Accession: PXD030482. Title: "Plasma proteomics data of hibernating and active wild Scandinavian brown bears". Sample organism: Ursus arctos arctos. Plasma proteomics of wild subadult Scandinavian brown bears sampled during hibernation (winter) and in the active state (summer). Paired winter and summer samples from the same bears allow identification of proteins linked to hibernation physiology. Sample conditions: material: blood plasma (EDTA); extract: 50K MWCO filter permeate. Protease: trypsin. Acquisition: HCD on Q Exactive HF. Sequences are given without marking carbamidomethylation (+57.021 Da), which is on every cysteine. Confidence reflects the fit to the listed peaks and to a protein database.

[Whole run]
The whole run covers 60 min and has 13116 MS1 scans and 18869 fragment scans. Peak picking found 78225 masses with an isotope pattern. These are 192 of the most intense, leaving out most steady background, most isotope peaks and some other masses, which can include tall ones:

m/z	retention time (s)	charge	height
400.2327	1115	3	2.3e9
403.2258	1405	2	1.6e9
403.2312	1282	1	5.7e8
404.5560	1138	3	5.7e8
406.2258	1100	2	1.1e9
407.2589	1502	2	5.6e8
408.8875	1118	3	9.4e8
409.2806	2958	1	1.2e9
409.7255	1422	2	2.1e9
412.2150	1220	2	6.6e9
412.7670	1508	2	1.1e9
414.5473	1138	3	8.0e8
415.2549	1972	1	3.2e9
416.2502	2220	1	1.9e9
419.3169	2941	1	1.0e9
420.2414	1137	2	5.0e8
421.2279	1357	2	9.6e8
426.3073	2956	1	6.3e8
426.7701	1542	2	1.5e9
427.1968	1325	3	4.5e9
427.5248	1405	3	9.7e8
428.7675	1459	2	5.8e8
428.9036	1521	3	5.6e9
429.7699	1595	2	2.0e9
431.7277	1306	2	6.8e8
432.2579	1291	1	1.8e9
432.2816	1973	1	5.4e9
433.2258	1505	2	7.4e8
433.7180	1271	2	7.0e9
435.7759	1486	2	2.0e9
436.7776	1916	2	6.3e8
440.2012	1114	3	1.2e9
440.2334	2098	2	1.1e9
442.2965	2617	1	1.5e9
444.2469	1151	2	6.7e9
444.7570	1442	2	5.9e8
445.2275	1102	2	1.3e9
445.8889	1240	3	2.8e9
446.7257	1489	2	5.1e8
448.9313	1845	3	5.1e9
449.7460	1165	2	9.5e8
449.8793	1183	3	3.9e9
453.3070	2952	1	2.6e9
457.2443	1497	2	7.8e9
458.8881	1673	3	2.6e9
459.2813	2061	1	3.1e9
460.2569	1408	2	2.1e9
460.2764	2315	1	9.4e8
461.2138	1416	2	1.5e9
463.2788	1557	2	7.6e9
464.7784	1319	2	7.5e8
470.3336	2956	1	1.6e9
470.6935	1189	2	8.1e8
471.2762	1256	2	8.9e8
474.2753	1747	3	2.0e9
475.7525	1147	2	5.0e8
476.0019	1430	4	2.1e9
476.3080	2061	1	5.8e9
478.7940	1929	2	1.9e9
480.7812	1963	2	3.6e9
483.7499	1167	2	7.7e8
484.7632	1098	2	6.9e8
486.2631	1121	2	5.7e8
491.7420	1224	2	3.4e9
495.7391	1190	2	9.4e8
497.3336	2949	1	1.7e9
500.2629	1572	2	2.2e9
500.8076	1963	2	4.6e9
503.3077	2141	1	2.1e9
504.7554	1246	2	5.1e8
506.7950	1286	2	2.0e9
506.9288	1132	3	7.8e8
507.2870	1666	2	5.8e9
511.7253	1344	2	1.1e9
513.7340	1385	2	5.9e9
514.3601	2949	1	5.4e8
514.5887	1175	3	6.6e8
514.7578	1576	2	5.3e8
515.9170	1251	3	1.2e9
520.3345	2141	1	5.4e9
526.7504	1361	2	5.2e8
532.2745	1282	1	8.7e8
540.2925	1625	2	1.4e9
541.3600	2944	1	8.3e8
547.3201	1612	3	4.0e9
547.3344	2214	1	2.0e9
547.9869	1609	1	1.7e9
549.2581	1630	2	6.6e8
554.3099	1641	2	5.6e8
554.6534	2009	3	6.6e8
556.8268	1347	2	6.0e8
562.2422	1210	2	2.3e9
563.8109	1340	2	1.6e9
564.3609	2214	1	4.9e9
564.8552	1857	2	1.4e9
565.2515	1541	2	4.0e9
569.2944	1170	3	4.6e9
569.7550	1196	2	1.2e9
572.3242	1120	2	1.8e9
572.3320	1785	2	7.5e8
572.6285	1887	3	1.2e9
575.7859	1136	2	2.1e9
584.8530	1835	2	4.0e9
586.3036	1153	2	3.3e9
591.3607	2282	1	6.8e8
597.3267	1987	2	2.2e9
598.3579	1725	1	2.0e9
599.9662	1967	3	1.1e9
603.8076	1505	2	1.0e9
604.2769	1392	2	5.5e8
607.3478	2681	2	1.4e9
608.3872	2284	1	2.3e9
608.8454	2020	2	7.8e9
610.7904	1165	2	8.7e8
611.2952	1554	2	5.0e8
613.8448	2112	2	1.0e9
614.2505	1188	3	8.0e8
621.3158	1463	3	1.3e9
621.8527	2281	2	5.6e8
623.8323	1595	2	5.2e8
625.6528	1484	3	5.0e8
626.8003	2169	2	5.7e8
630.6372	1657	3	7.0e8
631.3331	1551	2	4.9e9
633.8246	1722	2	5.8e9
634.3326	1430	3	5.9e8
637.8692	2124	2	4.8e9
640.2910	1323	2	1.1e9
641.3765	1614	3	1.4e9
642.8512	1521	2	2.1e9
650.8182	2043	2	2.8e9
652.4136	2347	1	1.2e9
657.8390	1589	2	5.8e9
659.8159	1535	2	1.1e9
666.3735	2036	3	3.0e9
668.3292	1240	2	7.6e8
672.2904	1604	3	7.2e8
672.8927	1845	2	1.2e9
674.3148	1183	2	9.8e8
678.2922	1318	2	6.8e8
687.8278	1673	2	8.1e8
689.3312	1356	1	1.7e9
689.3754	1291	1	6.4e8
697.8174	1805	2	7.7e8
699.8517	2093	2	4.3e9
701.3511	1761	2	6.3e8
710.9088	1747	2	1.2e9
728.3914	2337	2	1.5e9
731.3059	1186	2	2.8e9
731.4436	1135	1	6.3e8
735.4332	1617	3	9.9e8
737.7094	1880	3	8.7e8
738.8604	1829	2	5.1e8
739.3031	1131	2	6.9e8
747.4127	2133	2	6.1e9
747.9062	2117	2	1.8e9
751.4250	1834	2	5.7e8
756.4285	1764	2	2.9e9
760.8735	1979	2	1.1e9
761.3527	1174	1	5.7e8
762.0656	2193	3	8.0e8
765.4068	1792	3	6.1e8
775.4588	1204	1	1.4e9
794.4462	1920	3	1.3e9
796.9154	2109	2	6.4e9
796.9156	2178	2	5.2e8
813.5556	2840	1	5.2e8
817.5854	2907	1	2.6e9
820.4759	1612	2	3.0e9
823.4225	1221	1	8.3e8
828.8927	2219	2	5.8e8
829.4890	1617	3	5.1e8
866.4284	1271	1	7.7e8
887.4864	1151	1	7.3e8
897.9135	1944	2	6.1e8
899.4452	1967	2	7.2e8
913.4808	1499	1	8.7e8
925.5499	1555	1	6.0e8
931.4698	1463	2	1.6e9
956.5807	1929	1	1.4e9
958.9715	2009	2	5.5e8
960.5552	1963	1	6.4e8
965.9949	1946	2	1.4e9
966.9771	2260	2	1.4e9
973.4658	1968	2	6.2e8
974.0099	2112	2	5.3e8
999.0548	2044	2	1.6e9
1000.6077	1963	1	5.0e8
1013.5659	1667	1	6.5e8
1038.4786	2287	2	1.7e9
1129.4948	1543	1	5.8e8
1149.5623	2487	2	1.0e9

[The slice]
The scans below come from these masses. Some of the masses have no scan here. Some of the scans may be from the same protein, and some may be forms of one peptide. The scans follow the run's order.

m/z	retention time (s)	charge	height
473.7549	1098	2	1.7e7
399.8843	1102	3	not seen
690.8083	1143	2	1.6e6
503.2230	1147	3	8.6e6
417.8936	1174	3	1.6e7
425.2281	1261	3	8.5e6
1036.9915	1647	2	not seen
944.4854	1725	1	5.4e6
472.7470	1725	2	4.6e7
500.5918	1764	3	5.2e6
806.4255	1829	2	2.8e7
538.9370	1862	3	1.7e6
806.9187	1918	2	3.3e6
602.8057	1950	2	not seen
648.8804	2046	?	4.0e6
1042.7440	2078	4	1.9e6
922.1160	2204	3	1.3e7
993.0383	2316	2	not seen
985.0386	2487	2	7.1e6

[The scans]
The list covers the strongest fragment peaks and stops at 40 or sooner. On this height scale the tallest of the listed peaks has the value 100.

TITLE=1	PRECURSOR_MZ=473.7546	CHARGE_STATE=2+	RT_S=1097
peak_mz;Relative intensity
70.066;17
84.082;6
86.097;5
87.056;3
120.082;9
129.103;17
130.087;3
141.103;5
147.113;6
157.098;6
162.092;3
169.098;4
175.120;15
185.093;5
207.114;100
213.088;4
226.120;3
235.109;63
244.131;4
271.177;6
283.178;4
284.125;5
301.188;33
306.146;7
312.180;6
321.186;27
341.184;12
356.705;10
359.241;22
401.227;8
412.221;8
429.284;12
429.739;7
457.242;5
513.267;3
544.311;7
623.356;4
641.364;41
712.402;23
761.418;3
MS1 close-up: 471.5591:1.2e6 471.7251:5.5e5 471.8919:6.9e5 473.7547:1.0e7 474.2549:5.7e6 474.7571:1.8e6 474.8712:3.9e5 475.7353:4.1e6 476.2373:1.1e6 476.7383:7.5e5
Possible peptides: {"SFAPDKPGK": "very strong, 99%"}
Source protein: Paraoxonase (PON1, A0A452QQ23, Ursus americanus)
Peak annotations:
* 70.07 = Imm-P
* 84.08 = Imm-K-NH3
* 120.08 = Imm-F
* 129.10 = y1-H2O
* 130.09 = y1-NH3
* 141.10 = int AP-CO
* 147.11 = y1
* 169.10 = int AP
* 185.09 = int PD-CO
* 207.11 = a2
* 213.09 = int PD
* 235.11 = b2
* 244.13 = int DK
* 283.18 = y3-H2O
* 284.13 = int APD
* 301.19 = y3
* 306.15 = b3
* 312.18 = y6-H2O^2
* 321.19 = y6^2
* 341.18 = int PDK
* 356.71 = y7^2
* 412.22 = int APDK
* 429.28 = y4
* 544.31 = y5
* 623.36 = y6-H2O
* 641.36 = y6
* 712.40 = y7

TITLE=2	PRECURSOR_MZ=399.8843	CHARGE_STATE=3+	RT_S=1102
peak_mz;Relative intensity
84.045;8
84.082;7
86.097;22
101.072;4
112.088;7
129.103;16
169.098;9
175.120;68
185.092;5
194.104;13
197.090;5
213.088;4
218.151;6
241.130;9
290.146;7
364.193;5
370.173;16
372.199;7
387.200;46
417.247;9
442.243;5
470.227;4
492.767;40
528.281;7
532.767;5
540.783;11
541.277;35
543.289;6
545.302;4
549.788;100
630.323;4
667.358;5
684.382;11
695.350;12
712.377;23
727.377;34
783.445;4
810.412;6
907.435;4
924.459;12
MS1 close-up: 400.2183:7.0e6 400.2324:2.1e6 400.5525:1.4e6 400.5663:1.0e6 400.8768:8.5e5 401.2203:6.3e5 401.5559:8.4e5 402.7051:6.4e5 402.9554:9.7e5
Possible peptides: {"VNTRPSGVPDR": "moderate, 75%"}
Peak annotations:
* 112.09 = Imm-R-NH3
* 175.12 = y1
* 185.09 = int PS
* 194.10 = y3^2
* 197.09 = b2-NH3
* 213.09 = int PD
* 290.15 = y2
* 364.19 = y7^2
* 370.17 = y3-NH3
* 372.20 = int NTR
* 387.20 = y3
* 442.24 = y8^2
* 492.77 = y9^2
* 540.78 = y10-H2O^2
* 541.28 = y10-NH3^2
* 543.29 = y5
* 549.79 = y10^2
* 630.32 = y6
* 684.38 = a7
* 695.35 = b7-NH3
* 712.38 = b7
* 727.38 = y7

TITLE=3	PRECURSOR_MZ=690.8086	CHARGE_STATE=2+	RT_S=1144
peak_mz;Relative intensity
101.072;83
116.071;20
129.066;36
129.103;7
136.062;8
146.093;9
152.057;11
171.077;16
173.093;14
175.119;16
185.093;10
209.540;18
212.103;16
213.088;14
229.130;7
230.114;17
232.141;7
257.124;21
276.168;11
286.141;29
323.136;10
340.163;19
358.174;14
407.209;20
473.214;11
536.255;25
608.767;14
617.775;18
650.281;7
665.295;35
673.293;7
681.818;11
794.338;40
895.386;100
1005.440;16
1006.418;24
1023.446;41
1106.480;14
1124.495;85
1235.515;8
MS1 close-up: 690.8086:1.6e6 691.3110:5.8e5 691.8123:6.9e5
Possible peptides: {"GAQTQTEEEMTR": "very strong, 99%"}
Source protein: Follistatin-related protein 1 (FSTL1, A0A452QHE4, Ursus americanus)
Peak annotations:
* 101.07 = a2
* 129.07 = b2
* 175.12 = y1
* 212.10 = int QT-H2O
* 229.13 = a3
* 230.11 = int QT
* 257.12 = b3
* 276.17 = y2
* 340.16 = b4-H2O
* 358.17 = b4
* 407.21 = y3
* 536.26 = y4
* 617.78 = y10-H2O^2
* 665.30 = y5
* 794.34 = y6
* 895.39 = y7
* 1005.44 = y8-H2O
* 1006.42 = y8-NH3
* 1023.45 = y8
* 1106.48 = y9-H2O
* 1124.50 = y9
* 1235.52 = y10-NH3

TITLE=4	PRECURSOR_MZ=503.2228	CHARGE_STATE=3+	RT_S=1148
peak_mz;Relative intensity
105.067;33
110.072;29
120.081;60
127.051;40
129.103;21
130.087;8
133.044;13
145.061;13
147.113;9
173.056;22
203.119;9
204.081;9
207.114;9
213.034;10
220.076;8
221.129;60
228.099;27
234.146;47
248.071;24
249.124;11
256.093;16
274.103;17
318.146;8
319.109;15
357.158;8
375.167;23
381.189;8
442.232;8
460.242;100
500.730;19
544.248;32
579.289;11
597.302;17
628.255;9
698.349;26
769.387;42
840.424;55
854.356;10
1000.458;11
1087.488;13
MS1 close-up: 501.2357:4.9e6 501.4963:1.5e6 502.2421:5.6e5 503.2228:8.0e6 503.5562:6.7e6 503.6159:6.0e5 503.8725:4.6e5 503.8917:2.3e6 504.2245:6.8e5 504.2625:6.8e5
Possible peptides: {"GDTFSCAATHPESK": "very strong, 99%"}
Source protein: Ig-like domain-containing protein (A0A452QNL4, Ursus americanus)
Peak annotations:
* 110.07 = Imm-H
* 120.08 = Imm-F
* 129.10 = y1-H2O
* 130.09 = y1-NH3
* 133.04 = Imm-C(cam)
* 145.06 = a2
* 147.11 = y1
* 173.06 = b2
* 220.08 = int SC-CO
* 221.13 = int TF-CO
* 234.15 = y2
* 248.07 = int SC
* 249.12 = int TF
* 256.09 = b3-H2O
* 274.10 = b3
* 319.11 = int SCA
* 381.19 = int AATH
* 442.23 = y4-H2O
* 460.24 = y4
* 500.73 = y9^2
* 544.25 = y10^2
* 579.29 = y5-H2O
* 597.30 = y5
* 698.35 = y6
* 769.39 = y7
* 840.42 = y8
* 1000.46 = y9
* 1087.49 = y10

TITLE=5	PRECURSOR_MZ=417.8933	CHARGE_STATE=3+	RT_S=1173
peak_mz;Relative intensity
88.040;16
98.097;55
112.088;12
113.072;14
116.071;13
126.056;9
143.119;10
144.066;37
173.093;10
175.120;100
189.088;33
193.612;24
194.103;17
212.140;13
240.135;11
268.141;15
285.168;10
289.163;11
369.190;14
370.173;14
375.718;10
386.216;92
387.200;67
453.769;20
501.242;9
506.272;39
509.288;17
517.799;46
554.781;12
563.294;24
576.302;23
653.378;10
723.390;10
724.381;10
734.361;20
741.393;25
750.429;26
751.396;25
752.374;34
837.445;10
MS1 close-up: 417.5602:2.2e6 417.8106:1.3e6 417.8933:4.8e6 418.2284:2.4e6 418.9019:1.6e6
Possible peptides: unknown

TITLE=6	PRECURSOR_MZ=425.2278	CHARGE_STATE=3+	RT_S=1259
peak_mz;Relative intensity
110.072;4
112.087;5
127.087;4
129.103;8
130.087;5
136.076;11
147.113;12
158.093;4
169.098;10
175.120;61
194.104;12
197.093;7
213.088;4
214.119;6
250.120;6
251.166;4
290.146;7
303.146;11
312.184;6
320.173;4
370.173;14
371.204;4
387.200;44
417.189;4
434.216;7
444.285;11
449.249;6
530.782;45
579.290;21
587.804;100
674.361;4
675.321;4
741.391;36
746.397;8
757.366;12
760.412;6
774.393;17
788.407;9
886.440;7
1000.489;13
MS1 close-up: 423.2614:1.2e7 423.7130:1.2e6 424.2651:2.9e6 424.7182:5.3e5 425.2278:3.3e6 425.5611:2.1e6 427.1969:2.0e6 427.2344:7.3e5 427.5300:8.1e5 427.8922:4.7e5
Possible peptides: {"VNYRPSGIPDR": "moderate, 75%"}
Peak annotations:
* 112.09 = Imm-R-NH3
* 136.08 = Imm-Y
* 158.09 = y1-NH3
* 175.12 = y1
* 194.10 = y3^2
* 197.09 = b2-NH3
* 213.09 = int PD
* 214.12 = b2
* 290.15 = y2
* 320.17 = int YR
* 370.17 = y3-NH3
* 387.20 = y3
* 434.22 = int NYR
* 449.25 = y8^2
* 530.78 = y9^2
* 579.29 = y10-NH3^2
* 587.80 = y10^2
* 741.39 = y7
* 746.40 = a7
* 757.37 = b7-NH3
* 774.39 = b7

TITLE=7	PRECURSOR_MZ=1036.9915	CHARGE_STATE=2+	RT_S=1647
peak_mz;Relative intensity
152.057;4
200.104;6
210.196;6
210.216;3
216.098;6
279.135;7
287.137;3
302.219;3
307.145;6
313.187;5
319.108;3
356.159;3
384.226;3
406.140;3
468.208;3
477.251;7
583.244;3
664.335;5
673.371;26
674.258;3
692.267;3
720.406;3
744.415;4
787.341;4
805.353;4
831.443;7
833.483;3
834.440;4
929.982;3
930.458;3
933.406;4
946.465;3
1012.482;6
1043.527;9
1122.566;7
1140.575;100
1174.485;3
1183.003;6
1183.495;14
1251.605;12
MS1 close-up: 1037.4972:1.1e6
Possible peptides: {"SQASSCALQPPDSAPVGLCK": "very strong, 99%"}
Source protein: Fetuin B (FETUB, A0A452RLE8, Ursus americanus)
Peak annotations:
* 200.10 = int QA
* 216.10 = b2
* 287.14 = b3
* 307.15 = y2
* 313.19 = int ALQ
* 319.11 = int SCA
* 356.16 = b4-H2O
* 406.14 = int ASSC
* 468.21 = int PPDSA
* 477.25 = y4
* 673.37 = y6
* 674.26 = b7-H2O
* 692.27 = b7
* 744.42 = y7
* 787.34 = b8-H2O
* 805.35 = b8
* 831.44 = y8
* 933.41 = b9
* 946.47 = y9
* 1043.53 = y10
* 1122.57 = y11-H2O
* 1140.58 = y11
* 1251.61 = y12-NH3

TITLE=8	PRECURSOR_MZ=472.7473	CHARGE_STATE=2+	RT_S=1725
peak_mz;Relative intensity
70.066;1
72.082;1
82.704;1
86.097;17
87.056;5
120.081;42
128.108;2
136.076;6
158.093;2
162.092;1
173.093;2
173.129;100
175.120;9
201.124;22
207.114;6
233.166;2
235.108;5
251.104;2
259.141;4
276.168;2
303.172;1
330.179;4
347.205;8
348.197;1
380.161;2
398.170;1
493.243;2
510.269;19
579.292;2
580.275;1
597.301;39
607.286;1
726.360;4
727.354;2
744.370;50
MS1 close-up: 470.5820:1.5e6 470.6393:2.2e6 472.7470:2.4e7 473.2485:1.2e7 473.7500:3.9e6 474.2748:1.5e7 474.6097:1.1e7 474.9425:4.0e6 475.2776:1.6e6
Possible peptides: {"SLFSYATR": "very strong, 99%"}
Source protein: Pentraxin family member (CRP, A0A452R8V7, Ursus americanus)
Peak annotations:
* 86.10 = Imm-L/I
* 120.08 = Imm-F
* 136.08 = Imm-Y
* 158.09 = y1-NH3
* 173.09 = int AT
* 173.13 = a2
* 175.12 = y1
* 201.12 = b2
* 207.11 = int FS-CO
* 235.11 = int FS
* 251.10 = int SY
* 259.14 = y2-NH3
* 276.17 = y2
* 330.18 = b3-H2O
* 347.21 = y3
* 348.20 = b3
* 380.16 = int FSY-H2O
* 398.17 = int FSY
* 493.24 = y4-NH3
* 510.27 = y4
* 579.29 = y5-H2O
* 580.28 = b5-H2O
* 597.30 = y5
* 726.36 = y6-H2O
* 744.37 = y6

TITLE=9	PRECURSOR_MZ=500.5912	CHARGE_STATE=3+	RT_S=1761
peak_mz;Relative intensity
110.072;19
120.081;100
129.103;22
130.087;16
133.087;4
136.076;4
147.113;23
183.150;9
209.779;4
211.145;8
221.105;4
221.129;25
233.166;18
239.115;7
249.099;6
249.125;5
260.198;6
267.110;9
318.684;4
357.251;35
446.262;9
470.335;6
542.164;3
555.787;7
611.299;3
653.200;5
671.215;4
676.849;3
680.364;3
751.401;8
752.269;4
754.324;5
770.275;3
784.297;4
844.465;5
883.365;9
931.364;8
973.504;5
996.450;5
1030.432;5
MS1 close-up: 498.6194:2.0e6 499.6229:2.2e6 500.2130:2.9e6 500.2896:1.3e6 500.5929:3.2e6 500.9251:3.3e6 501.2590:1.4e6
Possible peptides: {"FLEHECDVLPLK": "very strong, 99%"}
Source protein: Pulmonary surfactant-associated protein B (SFTPB, A0A384CVA8, Ursus maritimus)
Peak annotations:
* 110.07 = Imm-H
* 120.08 = Imm-F
* 129.10 = y1-H2O
* 130.09 = y1-NH3
* 147.11 = y1
* 183.15 = int LP-CO
* 211.15 = int LP
* 233.17 = a2
* 239.12 = int EH-CO
* 249.10 = int EH-H2O
* 260.20 = y2
* 267.11 = int EH
* 357.25 = y3
* 470.34 = y4
* 555.79 = y9^2
* 611.30 = y10-H2O^2
* 676.85 = y11^2
* 844.47 = y7
* 931.36 = b7
* 973.50 = y8
* 1030.43 = b8

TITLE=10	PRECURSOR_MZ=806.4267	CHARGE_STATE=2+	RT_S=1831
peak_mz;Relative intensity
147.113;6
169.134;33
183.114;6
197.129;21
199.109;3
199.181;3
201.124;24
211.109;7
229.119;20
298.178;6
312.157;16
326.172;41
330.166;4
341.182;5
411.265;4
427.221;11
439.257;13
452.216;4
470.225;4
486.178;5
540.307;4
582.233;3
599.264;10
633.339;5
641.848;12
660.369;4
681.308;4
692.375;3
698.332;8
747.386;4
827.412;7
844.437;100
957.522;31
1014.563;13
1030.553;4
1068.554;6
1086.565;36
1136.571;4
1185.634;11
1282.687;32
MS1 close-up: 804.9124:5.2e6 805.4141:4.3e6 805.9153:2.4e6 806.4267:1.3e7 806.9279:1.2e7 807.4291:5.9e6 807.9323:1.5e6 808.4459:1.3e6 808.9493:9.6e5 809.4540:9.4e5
Possible peptides: {"EVTPVELPNCNLVK": "very strong, 99%"}
Source protein: Paraoxonase (PON1, A0A452QQ23, Ursus americanus)
Peak annotations:
* 147.11 = y1
* 169.13 = int PV-CO
* 197.13 = int PV
* 199.11 = int TP
* 201.12 = a2
* 211.11 = b2-H2O
* 229.12 = b2
* 298.18 = int VTP
* 312.16 = b3-H2O
* 326.17 = int PVE
* 330.17 = b3
* 427.22 = b4
* 439.26 = int PVEL
* 486.18 = int PNCN
* 599.26 = int PNCNL
* 633.34 = y5
* 641.85 = y11^2
* 692.38 = y12^2
* 698.33 = int PNCNLV
* 747.39 = y6
* 827.41 = y7-NH3
* 844.44 = y7
* 957.52 = y8
* 1068.55 = y9-H2O
* 1086.57 = y9
* 1185.63 = y10
* 1282.69 = y11

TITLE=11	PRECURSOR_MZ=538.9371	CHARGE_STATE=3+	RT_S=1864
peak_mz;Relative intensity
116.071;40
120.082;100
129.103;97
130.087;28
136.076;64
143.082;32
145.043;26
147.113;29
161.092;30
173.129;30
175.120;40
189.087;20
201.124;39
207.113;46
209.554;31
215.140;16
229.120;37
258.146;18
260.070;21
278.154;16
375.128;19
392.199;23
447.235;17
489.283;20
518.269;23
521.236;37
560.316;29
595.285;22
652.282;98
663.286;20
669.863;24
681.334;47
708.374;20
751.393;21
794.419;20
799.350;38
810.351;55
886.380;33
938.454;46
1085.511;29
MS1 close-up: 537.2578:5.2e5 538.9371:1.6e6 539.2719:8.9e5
Possible peptides: {"STVELFKFEEEEK": "very strong, 99%"}
Source protein: Paraoxonase (PON1, A0A452QQ23, Ursus americanus)
Peak annotations:
* 120.08 = Imm-F
* 129.10 = y1-H2O
* 130.09 = y1-NH3
* 147.11 = y1
* 161.09 = a2
* 189.09 = b2
* 258.15 = y2-H2O
* 663.29 = y5
* 810.35 = y6
* 938.45 = y7
* 1085.51 = y8

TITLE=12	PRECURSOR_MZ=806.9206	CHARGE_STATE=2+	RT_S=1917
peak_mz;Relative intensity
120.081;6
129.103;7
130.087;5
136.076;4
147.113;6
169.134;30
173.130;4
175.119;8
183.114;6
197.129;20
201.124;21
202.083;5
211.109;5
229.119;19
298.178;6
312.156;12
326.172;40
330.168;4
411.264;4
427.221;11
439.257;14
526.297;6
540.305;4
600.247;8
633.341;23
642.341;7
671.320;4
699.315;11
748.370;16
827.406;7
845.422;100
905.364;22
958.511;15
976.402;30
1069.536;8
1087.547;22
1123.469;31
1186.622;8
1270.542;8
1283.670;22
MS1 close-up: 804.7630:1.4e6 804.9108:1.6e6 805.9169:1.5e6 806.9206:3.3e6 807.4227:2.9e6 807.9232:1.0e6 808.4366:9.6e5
Compared with scan 10, this peptide measures about 0.99 Da heavier. The peaks in common include that scan's b2, b3, b4, y1 and y5. Moved by the same mass: scan 10's y6 to 748.37, y7 to 845.42, y8 to 958.51, y9 to 1087.55, y10 to 1186.62.
Possible peptides: {"EVTPVELPN(+0.98)CNLVK": "very strong, 98%"}
Source protein: Paraoxonase (PON1, A0A452QQ23, Ursus americanus)
Peak annotations:
* 129.10 = y1-H2O
* 130.09 = y1-NH3
* 147.11 = y1
* 169.13 = int PV-CO
* 197.13 = int PV
* 201.12 = a2
* 211.11 = b2-H2O
* 229.12 = b2
* 298.18 = int VTP
* 312.16 = b3-H2O
* 326.17 = int PVE
* 330.17 = b3
* 427.22 = b4
* 439.26 = int PVEL
* 600.25 = int PN(+0.98)CNL
* 633.34 = y5
* 642.34 = y11^2
* 699.32 = int PN(+0.98)CNLV
* 748.37 = y6
* 845.42 = y7
* 958.51 = y8
* 1069.54 = y9-H2O
* 1087.55 = y9
* 1186.62 = y10
* 1283.67 = y11

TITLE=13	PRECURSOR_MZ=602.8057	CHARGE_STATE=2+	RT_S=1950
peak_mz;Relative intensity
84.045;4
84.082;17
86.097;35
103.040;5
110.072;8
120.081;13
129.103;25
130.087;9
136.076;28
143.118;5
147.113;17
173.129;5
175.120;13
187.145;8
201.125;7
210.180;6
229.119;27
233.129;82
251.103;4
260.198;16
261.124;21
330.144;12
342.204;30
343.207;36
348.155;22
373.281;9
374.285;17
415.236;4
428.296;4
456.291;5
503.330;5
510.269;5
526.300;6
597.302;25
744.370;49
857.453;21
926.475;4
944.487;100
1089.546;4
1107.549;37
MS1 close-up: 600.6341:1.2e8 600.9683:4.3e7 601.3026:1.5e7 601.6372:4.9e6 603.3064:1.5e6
Relative to scan 8, this peptide measures about 260.12 Da heavier. Shared peaks include scan 8's y1, y4, y5 and y6.
Possible peptides: {"PYSLFSYATR": "very strong, 99%"}
Source protein: Pentraxin family member (CRP, A0A452R8V7, Ursus americanus)
Peak annotations:
* 86.10 = Imm-L/I
* 120.08 = Imm-F
* 136.08 = Imm-Y
* 173.13 = int SL-CO
* 175.12 = y1
* 201.13 = int SL
* 233.13 = a2
* 251.10 = int YS
* 261.12 = b2
* 330.14 = b3-H2O
* 348.16 = b3
* 510.27 = y4
* 597.30 = y5
* 744.37 = y6
* 857.45 = y7
* 926.48 = y8-H2O
* 944.49 = y8
* 1089.55 = y9-H2O
* 1107.55 = y9

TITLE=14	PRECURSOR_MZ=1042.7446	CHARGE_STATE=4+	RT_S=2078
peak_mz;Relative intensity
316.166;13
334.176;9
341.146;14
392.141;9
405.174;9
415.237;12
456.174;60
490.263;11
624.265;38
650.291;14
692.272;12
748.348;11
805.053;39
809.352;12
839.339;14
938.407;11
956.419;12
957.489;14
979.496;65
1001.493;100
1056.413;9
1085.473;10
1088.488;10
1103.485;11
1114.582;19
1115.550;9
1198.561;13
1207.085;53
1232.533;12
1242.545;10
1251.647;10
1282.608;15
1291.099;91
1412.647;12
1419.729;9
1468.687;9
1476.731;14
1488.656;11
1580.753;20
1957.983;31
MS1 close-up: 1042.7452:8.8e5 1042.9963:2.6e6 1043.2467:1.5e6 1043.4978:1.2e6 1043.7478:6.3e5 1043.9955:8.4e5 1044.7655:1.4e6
Possible peptides: {"FVSVTCDFFEQQVPAPGGEDPAANQGPAHLPGVEESQQK": "strong, 90%"}
Source protein: Fetuin B (FETUB, A0A452RLE8, Ursus americanus)
Peak annotations:
* 316.17 = b3-H2O
* 334.18 = b3
* 341.15 = int PGGE
* 415.24 = b4-H2O
* 456.17 = int PGGED
* 490.26 = y4
* 748.35 = y6
* 805.05 = y24^3
* 809.35 = b7
* 938.41 = b8-H2O
* 956.42 = b8
* 979.50 = y19^2
* 1001.49 = y9
* 1085.47 = b9-H2O
* 1103.49 = b9
* 1114.58 = y10
* 1198.56 = y24-NH3^2
* 1207.09 = y24^2
* 1232.53 = b10
* 1251.65 = y11
* 1282.61 = y26-NH3^2
* 1291.10 = y26^2
* 1419.73 = y13
* 1468.69 = y29^2
* 1476.73 = y14
* 1488.66 = b12
* 1957.98 = y19

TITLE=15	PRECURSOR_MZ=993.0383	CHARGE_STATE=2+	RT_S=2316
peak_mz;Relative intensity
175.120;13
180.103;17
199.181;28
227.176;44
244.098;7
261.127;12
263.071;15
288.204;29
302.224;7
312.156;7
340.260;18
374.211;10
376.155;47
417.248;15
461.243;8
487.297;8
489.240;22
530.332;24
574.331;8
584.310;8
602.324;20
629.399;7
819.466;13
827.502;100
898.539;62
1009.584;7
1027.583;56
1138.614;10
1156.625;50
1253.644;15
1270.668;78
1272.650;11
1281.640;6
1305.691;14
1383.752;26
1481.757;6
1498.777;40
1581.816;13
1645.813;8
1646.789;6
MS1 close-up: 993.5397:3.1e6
Possible peptides: {"ILLM(+15.99)DLNEEAPTVLELR": "very strong, 99%"}
Source protein: Paraoxonase (PON1, A0A452QQ23, Ursus americanus)
Peak annotations:
* 175.12 = y1
* 199.18 = a2
* 227.18 = b2
* 261.13 = int LM(+15.99)
* 263.07 = int M(+15.99)D
* 288.20 = y2
* 340.26 = b3
* 374.21 = int LLM(+15.99)
* 376.16 = int LM(+15.99)D
* 417.25 = y3
* 487.30 = b4
* 489.24 = int LLM(+15.99)D
* 530.33 = y4
* 574.33 = a5
* 584.31 = b5-H2O
* 602.32 = b5
* 629.40 = y5
* 827.50 = y7
* 898.54 = y8
* 1027.58 = y9
* 1138.61 = y10-H2O
* 1156.63 = y10
* 1253.64 = y11-NH3
* 1270.67 = y11
* 1383.75 = y12
* 1481.76 = y13-NH3
* 1498.78 = y13
* 1581.82 = y14-CH4SO
* 1645.81 = y14

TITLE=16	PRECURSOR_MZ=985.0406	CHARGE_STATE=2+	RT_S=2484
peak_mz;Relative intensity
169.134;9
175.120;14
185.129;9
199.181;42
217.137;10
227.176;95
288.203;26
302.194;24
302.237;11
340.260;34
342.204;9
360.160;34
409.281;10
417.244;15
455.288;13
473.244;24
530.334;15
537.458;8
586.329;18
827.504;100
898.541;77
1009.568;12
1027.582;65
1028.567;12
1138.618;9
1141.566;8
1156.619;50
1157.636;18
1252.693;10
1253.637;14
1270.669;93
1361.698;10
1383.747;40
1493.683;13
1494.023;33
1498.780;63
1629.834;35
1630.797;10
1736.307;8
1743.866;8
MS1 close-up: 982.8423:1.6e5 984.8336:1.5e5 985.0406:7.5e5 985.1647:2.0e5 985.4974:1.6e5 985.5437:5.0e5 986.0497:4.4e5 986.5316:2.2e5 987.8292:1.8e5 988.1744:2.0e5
Relative to scan 15, this peptide measures about 16.00 Da lighter. The peaks in common include scan 15's y4, y7, y8, y9, y10, y11, y12 and y13. Shifted by that mass: scan 15's b5 to 586.33, y14 to 1629.83.
Possible peptides: {"ILLMDLNEEAPTVLELR": "very strong, 99%"}
Source protein: Paraoxonase (PON1, A0A452QQ23, Ursus americanus)
Peak annotations:
* 175.12 = y1
* 199.18 = a2
* 227.18 = b2
* 288.20 = y2
* 340.26 = b3
* 342.20 = int VLE
* 360.16 = int LMD
* 417.24 = y3
* 455.29 = int VLEL
* 473.24 = int LLMD
* 530.33 = y4
* 586.33 = b5
* 827.50 = y7
* 898.54 = y8
* 1009.57 = y9-H2O
* 1027.58 = y9
* 1138.62 = y10-H2O
* 1156.62 = y10
* 1253.64 = y11-NH3
* 1270.67 = y11
* 1383.75 = y12
* 1498.78 = y13
* 1629.83 = y14

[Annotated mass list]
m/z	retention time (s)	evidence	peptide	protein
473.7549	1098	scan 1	SFAPDKPGK	PON1
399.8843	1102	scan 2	VNTRPSGVPDR (uncertain)	-
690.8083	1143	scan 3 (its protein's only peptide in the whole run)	GAQTQTEEEMTR	FSTL1 (rests on one peptide)
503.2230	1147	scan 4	GDTFSCAATHPESK	Ig-like domain-containing protein (A0A452QNL4)
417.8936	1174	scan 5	unassigned	-
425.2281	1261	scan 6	VNYRPSGIPDR (uncertain)	-
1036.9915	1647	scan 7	SQASSCALQPPDSAPVGLCK	FETUB
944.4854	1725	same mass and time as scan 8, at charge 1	SLFSYATR	CRP
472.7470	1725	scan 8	SLFSYATR	CRP
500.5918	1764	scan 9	FLEHECDVLPLK	SFTPB
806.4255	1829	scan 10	EVTPVELPNCNLVK	PON1
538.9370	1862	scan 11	STVELFKFEEEEK	PON1
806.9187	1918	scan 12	EVTPVELPN(+0.98)CNLVK	PON1
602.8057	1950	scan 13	PYSLFSYATR	CRP
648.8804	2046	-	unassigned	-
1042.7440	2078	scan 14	FVSVTCDFFEQQVPAPGGEDPAANQGPAHLPGVEESQQK	FETUB
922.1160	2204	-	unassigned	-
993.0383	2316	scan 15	ILLM(+15.99)DLNEEAPTVLELR	PON1
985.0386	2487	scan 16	ILLMDLNEEAPTVLELR	PON1

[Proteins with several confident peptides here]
- Scans 1, 10, 11, 12, 15 and 16: 4 peptides of Paraoxonase (PON1, A0A452QQ23, Ursus americanus). These scans cover residues 33-46, 76-101 and 139-151 of its 355 residues.
- Scans 7 and 14: 2 peptides of Fetuin B (FETUB, A0A452RLE8, Ursus americanus). These scans cover residues 218-237 and 248-286 of its 386 residues.
- Scans 8 and 13: 2 peptides of Pentraxin family member (CRP, A0A452R8V7, Ursus americanus). These scans cover residues 65-74 of its 223 residues.